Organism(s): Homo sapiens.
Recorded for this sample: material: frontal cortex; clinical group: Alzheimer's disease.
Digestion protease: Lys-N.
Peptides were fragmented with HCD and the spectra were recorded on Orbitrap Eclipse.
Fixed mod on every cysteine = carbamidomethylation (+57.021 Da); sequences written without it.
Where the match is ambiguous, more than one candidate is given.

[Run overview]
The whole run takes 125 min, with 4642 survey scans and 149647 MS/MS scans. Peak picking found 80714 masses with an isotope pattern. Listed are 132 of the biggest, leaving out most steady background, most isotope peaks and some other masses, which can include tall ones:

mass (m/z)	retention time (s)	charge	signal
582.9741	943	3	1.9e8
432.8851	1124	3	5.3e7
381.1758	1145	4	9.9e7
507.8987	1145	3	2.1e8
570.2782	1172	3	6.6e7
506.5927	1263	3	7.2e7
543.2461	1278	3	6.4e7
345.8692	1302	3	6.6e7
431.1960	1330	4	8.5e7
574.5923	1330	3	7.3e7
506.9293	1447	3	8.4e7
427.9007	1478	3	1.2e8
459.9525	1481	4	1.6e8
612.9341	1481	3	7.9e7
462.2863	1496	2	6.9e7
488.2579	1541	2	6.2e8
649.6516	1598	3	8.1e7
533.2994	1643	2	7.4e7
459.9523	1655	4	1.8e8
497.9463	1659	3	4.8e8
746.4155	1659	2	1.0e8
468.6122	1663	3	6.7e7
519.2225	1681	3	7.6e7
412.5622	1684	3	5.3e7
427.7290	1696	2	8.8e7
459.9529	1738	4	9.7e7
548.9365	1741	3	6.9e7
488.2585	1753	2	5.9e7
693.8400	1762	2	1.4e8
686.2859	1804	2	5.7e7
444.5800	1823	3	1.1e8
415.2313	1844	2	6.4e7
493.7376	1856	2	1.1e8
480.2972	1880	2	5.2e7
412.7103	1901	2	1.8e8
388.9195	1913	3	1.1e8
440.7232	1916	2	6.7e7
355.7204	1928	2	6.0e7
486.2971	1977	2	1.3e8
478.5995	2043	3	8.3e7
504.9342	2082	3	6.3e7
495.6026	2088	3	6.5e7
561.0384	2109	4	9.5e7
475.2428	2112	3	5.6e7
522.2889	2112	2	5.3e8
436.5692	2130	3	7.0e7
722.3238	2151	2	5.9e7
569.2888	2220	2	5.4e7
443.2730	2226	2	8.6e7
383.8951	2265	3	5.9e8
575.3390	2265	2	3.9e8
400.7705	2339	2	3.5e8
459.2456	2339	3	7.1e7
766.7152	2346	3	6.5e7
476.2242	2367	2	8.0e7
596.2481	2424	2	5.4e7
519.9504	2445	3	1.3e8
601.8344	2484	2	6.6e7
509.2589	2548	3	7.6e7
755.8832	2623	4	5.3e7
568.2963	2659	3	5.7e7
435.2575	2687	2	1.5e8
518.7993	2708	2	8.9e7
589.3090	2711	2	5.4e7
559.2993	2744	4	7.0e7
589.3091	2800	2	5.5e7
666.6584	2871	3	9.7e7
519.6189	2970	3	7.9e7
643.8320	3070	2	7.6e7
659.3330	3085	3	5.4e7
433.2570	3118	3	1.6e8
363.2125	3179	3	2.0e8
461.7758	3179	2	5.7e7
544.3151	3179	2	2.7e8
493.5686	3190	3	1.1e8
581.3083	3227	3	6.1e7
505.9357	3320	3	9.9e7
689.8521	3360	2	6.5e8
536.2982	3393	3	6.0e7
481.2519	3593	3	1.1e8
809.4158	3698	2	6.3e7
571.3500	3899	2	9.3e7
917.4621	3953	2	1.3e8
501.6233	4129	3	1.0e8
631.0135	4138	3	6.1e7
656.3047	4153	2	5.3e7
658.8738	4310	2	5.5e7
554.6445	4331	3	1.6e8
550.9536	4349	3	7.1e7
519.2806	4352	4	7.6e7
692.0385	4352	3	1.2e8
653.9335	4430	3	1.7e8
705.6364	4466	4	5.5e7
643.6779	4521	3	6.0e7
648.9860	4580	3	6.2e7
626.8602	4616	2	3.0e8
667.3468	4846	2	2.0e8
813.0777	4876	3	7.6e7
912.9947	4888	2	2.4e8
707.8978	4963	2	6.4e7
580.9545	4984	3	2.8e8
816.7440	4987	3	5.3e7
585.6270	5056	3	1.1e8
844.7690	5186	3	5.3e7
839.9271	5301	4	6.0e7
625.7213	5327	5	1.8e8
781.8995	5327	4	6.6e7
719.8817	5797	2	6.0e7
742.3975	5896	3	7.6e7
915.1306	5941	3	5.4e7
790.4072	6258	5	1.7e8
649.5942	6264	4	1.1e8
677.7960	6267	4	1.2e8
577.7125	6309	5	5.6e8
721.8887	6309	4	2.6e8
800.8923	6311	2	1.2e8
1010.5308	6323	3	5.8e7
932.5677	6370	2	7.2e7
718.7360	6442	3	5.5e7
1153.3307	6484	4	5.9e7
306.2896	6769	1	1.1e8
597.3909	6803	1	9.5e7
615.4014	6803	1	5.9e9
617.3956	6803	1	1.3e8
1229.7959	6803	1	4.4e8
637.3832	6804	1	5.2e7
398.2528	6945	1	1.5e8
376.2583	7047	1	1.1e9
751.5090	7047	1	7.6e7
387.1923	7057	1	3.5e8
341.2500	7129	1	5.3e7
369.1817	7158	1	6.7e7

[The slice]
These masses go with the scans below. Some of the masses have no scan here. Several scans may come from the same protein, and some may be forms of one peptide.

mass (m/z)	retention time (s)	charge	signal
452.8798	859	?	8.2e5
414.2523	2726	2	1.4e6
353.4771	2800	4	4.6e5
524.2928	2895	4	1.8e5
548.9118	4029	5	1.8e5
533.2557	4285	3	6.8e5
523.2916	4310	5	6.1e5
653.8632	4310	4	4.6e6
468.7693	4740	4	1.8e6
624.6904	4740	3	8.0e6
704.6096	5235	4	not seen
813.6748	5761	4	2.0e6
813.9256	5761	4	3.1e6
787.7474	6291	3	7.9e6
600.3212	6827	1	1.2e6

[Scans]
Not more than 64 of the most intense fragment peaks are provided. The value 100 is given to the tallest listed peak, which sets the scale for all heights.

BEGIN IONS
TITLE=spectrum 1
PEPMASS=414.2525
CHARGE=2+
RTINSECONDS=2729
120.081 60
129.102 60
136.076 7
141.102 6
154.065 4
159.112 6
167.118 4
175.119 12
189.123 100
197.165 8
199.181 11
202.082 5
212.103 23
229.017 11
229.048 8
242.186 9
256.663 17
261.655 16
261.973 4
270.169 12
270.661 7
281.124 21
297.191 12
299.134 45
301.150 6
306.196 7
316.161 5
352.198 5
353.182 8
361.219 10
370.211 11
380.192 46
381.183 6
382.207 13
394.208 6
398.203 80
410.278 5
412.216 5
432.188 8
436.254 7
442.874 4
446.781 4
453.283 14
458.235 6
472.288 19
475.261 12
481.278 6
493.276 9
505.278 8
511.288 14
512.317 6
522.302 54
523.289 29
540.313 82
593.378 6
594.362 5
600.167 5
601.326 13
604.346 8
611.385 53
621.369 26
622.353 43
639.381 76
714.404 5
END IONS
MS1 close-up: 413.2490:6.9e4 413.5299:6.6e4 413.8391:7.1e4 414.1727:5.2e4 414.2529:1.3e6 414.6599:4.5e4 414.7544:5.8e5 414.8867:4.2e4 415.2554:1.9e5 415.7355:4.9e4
Assigned peaks: 189.123 = y2, 242.186 = b2, 261.655 = b5-H2O++, 270.661 = b5++, 281.124 = internal PNS-H2O, 299.134 = internal PNS, 301.150 = internal NSV, 398.203 = internal PNSV, 412.216 = internal LPNS, 436.254 = b4-NH3, 453.283 = b4, 511.288 = internal PNSVL, 512.317 = a5, 522.302 = b5-H2O, 523.289 = b5-NH3, 540.313 = b5, 611.385 = a6, 621.369 = b6-H2O, 622.353 = b6-NH3, 639.381 = b6
Best candidate: KLPNSVLG
Match confidence: firm
Protein: EH domain-containing protein 3 (EHD3, Q9NZN3) (or a close relative)

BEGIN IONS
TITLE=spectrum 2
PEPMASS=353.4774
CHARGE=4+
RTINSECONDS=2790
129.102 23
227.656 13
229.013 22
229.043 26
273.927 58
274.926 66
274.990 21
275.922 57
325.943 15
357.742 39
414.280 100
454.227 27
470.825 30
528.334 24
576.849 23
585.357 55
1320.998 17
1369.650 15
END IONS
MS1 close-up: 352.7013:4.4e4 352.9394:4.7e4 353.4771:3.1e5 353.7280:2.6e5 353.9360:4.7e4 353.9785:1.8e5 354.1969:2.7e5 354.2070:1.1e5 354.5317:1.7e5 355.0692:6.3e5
Assigned peaks: 357.742 = y6++, 414.280 = y7++, 454.227 = b4-NH3, 470.825 = y8++, 528.334 = y9++, 576.849 = y10-NH3++, 585.357 = y10++
Best candidate: KLNDLIKRARLA
Match confidence: good
Protein: EH domain-containing protein 3 (EHD3, Q9NZN3) (or a close relative)

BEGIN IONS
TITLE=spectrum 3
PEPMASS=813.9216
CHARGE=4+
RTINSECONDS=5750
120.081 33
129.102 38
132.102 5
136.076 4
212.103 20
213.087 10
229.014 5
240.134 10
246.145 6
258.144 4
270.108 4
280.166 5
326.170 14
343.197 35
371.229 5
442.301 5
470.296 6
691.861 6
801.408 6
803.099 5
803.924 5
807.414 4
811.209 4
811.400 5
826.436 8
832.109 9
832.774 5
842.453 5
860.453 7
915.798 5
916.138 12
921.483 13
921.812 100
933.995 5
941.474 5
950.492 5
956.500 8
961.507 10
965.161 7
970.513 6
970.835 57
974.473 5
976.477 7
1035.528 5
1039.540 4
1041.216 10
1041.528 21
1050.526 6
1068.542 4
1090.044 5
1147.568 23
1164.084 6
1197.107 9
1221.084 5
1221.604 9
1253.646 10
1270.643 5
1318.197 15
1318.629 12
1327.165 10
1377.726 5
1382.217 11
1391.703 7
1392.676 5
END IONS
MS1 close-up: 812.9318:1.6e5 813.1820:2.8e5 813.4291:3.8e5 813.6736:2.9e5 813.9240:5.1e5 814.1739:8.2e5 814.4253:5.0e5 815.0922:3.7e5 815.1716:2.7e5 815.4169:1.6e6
Assigned peaks: 120.081 = F immonium, 132.102 = y1, 136.076 = Y immonium, 212.103 = internal PN, 240.134 = b2-H2O, 246.145 = y2, 258.144 = b2, 270.108 = internal PGD, 326.170 = y3-NH3, 343.197 = y3, 371.229 = b3, 442.301 = a4, 470.296 = b4, 803.099 = b20+++, 811.400 = y14-H2O++, 832.109 = b21+++, 921.812 = b24+++, 941.474 = y9-H2O, 970.835 = b25+++, 974.473 = y17-H2O++, 1041.216 = b27+++, 1221.604 = y21++, 1270.643 = b11-NH3, 1382.217 = b24++
Best candidate: KELVNNLAEIYGRIEREHQ[Deamidated]ISPGDFPNL
Match confidence: speculative
Other candidates: KELVN[Deamidated]NLAEIYGRIEREHQISPGDFPNL [speculative]; KELVNN[Deamidated]LAEIYGRIEREHQISPGDFPNL [speculative]
Protein: EH domain-containing protein 3 (EHD3, Q9NZN3), if the peptide is right

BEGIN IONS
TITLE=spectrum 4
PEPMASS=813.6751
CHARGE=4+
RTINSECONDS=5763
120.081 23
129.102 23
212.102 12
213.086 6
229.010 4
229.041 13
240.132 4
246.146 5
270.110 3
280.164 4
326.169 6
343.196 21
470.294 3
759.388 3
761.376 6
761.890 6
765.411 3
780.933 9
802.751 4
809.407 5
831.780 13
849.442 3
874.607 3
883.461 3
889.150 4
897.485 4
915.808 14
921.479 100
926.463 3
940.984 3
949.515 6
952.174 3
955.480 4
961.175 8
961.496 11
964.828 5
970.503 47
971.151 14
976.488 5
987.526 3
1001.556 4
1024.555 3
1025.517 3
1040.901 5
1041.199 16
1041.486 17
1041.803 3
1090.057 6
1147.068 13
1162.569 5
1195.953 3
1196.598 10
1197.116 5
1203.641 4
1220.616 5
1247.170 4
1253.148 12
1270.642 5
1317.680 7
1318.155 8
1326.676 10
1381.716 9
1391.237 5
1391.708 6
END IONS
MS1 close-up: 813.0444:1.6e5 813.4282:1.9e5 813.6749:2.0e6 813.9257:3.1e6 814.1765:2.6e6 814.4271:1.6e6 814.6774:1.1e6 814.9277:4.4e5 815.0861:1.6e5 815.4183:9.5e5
Assigned peaks: 120.081 = F immonium, 212.102 = internal PN, 240.132 = b2-H2O, 246.146 = y2, 270.110 = internal PGD, 326.169 = y3-NH3, 343.196 = y3, 470.294 = b4, 809.407 = p-NH3++++, 831.780 = b21+++, 921.479 = b24+++, 961.175 = y25+++, 970.503 = b25+++, 1203.641 = b20++, 1247.170 = b21++, 1381.716 = b24++, 1391.708 = y24++
Best candidate: KELVNNLAEIYGRIEREHQISPGDFPNL
Match confidence: good
Protein: EH domain-containing protein 3 (EHD3, Q9NZN3)

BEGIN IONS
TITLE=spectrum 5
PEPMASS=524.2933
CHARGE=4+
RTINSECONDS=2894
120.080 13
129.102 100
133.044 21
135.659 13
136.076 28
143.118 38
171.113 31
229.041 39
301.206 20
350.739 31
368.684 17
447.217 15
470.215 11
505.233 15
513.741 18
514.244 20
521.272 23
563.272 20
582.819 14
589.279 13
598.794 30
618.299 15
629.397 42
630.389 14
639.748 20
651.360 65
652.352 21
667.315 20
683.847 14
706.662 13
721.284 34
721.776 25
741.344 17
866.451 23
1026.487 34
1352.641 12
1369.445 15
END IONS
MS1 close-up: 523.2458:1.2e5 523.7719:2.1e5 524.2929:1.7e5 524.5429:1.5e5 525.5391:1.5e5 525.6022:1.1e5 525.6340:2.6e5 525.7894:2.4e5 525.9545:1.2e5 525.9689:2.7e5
Assigned peaks: 129.102 = b2++, 133.044 = C(cam) immonium, 171.113 = b3-NH3++, 505.233 = y8-NH3++, 513.741 = y8++, 514.244 = y8++ isotope, 563.272 = y9++, 598.794 = y10++, 629.397 = b6, 651.360 = y5, 683.847 = y12++, 866.451 = y7, 1026.487 = y8
Best candidate: KKTTGLVGLAVCNTPHERL
Match confidence: good
Protein: NADH dehydrogenase [ubiquinone] 1 alpha subcomplex subunit 5 (NDUFA5, Q16718)

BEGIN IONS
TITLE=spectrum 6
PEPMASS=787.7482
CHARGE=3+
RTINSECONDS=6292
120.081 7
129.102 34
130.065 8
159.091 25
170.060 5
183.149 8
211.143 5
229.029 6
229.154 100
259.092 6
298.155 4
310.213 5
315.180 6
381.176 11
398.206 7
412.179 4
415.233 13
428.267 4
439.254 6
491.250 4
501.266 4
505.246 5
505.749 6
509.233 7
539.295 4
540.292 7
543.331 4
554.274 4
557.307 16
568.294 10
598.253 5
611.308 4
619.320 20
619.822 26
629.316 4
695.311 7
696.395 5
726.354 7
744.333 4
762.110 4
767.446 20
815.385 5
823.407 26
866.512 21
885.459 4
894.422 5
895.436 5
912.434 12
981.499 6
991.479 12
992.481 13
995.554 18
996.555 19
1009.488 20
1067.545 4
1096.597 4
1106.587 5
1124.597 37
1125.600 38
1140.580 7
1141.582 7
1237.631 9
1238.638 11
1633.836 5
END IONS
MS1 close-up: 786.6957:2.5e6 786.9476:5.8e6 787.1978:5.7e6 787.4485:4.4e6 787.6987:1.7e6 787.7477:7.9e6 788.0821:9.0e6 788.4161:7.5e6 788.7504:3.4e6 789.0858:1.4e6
Assigned peaks: 159.091 = W immonium, 211.143 = y2-H2O, 229.154 = y2, 259.092 = internal EE, 310.213 = internal PLV, 315.180 = internal WK, 381.176 = internal PPAD, 412.179 = internal PADQ, 415.233 = y3, 428.267 = b3, 439.254 = internal EPLV, 509.233 = internal PPADQ, 539.295 = b4-H2O, 543.331 = y4, 557.307 = b4, 568.294 = internal PLVEE, 619.320 = y10++, 619.822 = y10++ isotope, 629.316 = internal QWKW, 695.311 = internal PPADQW, 726.354 = internal PADQWK, 767.446 = b6, 866.512 = b7, 995.554 = b8, 996.555 = b8 isotope, 1096.597 = a9, 1106.587 = b9-H2O, 1124.597 = b9, 1125.600 = b9 isotope, 1140.580 = y9, 1141.582 = y9 isotope, 1237.631 = y10, 1238.638 = y10 isotope
Best candidate: KLWEPLVEEPPADQWKWPI
Match confidence: firm
Protein: NADH dehydrogenase [ubiquinone] 1 alpha subcomplex subunit 5 (NDUFA5, Q16718)

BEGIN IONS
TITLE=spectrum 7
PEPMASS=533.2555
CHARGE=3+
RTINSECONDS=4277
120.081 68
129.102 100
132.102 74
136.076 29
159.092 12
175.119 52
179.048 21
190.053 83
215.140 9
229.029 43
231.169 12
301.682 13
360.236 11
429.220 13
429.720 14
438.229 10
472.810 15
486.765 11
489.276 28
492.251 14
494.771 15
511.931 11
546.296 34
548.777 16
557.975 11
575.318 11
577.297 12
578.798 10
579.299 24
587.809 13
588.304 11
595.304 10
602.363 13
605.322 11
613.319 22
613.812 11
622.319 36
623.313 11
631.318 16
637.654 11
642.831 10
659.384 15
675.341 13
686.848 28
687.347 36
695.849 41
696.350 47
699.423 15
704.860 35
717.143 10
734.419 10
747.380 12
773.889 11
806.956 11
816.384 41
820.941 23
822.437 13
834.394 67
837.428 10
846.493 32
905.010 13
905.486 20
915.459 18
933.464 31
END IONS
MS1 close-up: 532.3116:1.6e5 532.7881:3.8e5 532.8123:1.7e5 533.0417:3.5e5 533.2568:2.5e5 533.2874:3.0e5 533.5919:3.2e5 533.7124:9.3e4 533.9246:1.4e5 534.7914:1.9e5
Assigned peaks: 120.081 = F immonium, 159.092 = W immonium, 175.119 = y1, 190.053 = b1, 301.682 = y4++, 429.220 = y7-H2O++, 429.720 = y7-NH3++, 438.229 = y7++, 494.771 = y8++, 578.798 = y9-H2O++, 579.299 = y9-NH3++, 587.809 = y9++, 622.319 = y10-H2O++, 631.318 = y10++, 695.849 = y11-H2O++, 696.350 = y11-NH3++, 704.860 = y11++
Best candidate: [Acetyl]-M[Oxidation]FSWLGTDDRRR
Match confidence: firm
Protein: EH domain-containing protein 3 (EHD3, Q9NZN3)

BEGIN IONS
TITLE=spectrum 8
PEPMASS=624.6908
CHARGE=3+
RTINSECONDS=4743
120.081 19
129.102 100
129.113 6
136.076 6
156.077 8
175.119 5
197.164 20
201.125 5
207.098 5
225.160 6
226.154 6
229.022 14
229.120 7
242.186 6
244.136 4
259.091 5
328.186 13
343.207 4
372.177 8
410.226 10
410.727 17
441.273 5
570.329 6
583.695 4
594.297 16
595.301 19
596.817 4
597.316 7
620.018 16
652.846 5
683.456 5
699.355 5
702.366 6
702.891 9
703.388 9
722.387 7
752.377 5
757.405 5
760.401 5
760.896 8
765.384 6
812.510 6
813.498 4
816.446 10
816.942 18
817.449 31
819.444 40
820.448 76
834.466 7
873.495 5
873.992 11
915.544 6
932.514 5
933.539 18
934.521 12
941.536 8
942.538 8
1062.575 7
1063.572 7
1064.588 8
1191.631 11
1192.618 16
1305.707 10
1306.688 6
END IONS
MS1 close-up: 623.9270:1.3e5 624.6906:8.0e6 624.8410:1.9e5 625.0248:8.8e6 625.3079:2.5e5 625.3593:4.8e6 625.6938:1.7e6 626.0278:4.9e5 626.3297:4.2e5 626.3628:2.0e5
Assigned peaks: 129.113 = R immonium, 136.076 = Y immonium, 175.119 = y1, 225.160 = b2-NH3, 242.186 = b2, 410.226 = y7++, 594.297 = y5, 722.387 = y6, 819.444 = y7, 932.514 = y8
Best candidate: KILDVLEEIPKNAAYR
Match confidence: good
Protein: NADH dehydrogenase [ubiquinone] 1 alpha subcomplex subunit 5 (NDUFA5, Q16718)

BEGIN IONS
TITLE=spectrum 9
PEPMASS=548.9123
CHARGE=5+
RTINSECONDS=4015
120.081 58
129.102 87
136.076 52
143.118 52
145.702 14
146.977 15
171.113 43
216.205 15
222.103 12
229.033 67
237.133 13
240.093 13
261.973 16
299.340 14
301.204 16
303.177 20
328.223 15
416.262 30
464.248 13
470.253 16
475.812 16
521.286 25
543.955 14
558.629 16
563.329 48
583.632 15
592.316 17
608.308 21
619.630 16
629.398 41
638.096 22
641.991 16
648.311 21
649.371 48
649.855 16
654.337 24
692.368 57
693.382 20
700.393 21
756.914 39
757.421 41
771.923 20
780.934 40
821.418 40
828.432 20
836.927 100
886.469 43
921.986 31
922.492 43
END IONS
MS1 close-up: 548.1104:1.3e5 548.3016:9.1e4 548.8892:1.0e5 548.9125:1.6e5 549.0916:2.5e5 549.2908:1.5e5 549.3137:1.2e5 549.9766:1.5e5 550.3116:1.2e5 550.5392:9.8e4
Against scan 5, this peptide measures about 646.38 Da heavier. Shared peaks include scan 5's b2++ and b6. Shifted by that mass, divided by the ion's charge: scan 5's y8++ to 836.927 (y13++ here), y9++ to 886.469 (y14++ here), y10++ to 921.986 (y15++ here).
Assigned peaks: 129.102 = b2++, 136.076 = Y immonium, 171.113 = b3-NH3++, 629.398 = b6, 649.371 = y10++, 756.914 = y12++, 757.421 = y12++ isotope, 836.927 = y13++, 886.469 = y14++, 921.986 = y15++, 922.492 = y15++ isotope
Best candidate: KKTTGLVGLAVCNTPHERLRILYT
Match confidence: good
Protein: NADH dehydrogenase [ubiquinone] 1 alpha subcomplex subunit 5 (NDUFA5, Q16718)

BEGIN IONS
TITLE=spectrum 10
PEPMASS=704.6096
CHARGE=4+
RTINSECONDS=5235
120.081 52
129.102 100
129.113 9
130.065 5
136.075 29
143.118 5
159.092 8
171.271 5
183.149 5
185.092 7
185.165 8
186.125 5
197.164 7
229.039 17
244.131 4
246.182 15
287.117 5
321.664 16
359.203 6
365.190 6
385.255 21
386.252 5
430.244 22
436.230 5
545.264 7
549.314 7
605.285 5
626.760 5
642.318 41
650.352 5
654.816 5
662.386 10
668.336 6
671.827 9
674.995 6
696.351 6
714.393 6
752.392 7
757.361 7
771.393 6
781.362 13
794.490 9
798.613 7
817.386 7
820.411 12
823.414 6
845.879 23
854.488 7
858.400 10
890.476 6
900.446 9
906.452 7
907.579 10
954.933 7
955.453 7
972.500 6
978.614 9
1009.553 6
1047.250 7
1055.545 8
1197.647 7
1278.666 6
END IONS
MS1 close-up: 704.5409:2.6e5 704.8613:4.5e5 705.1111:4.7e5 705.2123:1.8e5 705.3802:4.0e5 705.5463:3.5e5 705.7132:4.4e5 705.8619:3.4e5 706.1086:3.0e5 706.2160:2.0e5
Assigned peaks: 120.081 = F immonium, 246.182 = y2, 781.362 = b14++, 794.490 = y7, 845.879 = b15++, 907.579 = y8, 954.933 = b17++, 978.614 = y9
Best candidate: KLADIDKDGM[Oxidation]LDDDEFALANHLIKV
Match confidence: good
Protein: EH domain-containing protein 3 (EHD3, Q9NZN3)

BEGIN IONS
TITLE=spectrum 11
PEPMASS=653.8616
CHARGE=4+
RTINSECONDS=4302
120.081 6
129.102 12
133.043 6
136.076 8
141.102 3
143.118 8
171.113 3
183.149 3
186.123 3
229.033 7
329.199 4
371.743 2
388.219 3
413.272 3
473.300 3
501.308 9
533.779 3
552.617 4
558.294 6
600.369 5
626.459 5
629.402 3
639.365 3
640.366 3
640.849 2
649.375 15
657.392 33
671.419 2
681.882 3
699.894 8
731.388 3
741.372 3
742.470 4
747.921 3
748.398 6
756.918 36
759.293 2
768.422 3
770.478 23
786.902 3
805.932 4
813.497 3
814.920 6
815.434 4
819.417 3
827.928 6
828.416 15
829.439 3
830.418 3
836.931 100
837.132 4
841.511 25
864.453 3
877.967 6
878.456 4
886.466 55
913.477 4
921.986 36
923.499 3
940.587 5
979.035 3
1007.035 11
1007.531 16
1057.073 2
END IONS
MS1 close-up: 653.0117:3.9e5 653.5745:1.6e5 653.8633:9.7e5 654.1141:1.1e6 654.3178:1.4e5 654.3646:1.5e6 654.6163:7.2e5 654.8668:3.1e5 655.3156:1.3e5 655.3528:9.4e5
Compared with scan 9, the neutral mass is about 128.11 Da lighter. Shared peaks include scan 9's y10++, y12++, y13++, y14++ and y15++.
Assigned peaks: 133.043 = C(cam) immonium, 136.076 = Y immonium, 143.118 = internal GL-CO, 171.113 = internal GL, 329.199 = b7++, 388.219 = b4, 501.308 = b5, 558.294 = y13+++, 600.369 = b6, 629.402 = a7, 640.366 = b7-NH3, 640.849 = y10-NH3++, 649.375 = y10++, 657.392 = b7, 699.894 = y11++, 747.921 = y12-H2O++, 748.398 = y12-NH3++, 756.918 = y12++, 770.478 = b8, 827.928 = y13-H2O++, 828.416 = y13-NH3++, 836.931 = y13++, 841.511 = b9, 877.967 = y14-NH3++, 886.466 = y14++, 913.477 = y15-NH3++, 921.986 = y15++, 940.587 = b10, 1007.035 = y17++, 1007.531 = y17++ isotope
Best candidate: KTTGLVGLAVCNTPHERLRILYT
Match confidence: good
Protein: NADH dehydrogenase [ubiquinone] 1 alpha subcomplex subunit 5 (NDUFA5, Q16718)

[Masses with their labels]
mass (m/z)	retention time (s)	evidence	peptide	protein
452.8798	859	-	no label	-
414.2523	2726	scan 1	KLPNSVLG	EHD3 (or a close relative)
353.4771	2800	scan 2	KLNDLIKRARLA	EHD3 (or a close relative)
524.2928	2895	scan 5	KKTTGLVGLAVCNTPHERL	NDUFA5
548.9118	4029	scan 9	KKTTGLVGLAVCNTPHERLRILYT	NDUFA5
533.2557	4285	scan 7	[Acetyl]-M[Oxidation]FSWLGTDDRRR	EHD3
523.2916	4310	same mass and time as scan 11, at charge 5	KTTGLVGLAVCNTPHERLRILYT	NDUFA5
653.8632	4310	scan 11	KTTGLVGLAVCNTPHERLRILYT	NDUFA5
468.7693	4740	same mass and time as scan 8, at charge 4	KILDVLEEIPKNAAYR	NDUFA5
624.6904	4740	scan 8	KILDVLEEIPKNAAYR	NDUFA5
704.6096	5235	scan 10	KLADIDKDGM[Oxidation]LDDDEFALANHLIKV	EHD3
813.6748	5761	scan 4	KELVNNLAEIYGRIEREHQISPGDFPNL	EHD3
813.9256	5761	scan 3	KELVNNLAEIYGRIEREHQ[Deamidated]ISPGDFPNL (only a guess)	EHD3, if the peptide is right
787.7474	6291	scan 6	KLWEPLVEEPPADQWKWPI	NDUFA5
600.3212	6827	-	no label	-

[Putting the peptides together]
- Scans 1, 2, 4, 7 and 10: 5 peptides of EH domain-containing protein 3 (EHD3, Q9NZN3). These scans cover residues 1-12, 293-304, 329-356, 475-482 and 486-510 of its 535 residues. 2 of the peptides could also come from a close relative. Scan 3 may belong here too.
- Scans 5, 6, 8, 9 and 11: 5 peptides of NADH dehydrogenase [ubiquinone] 1 alpha subcomplex subunit 5 (NDUFA5, Q16718). These scans cover residues 6-45 and 98-116 of its 116 residues.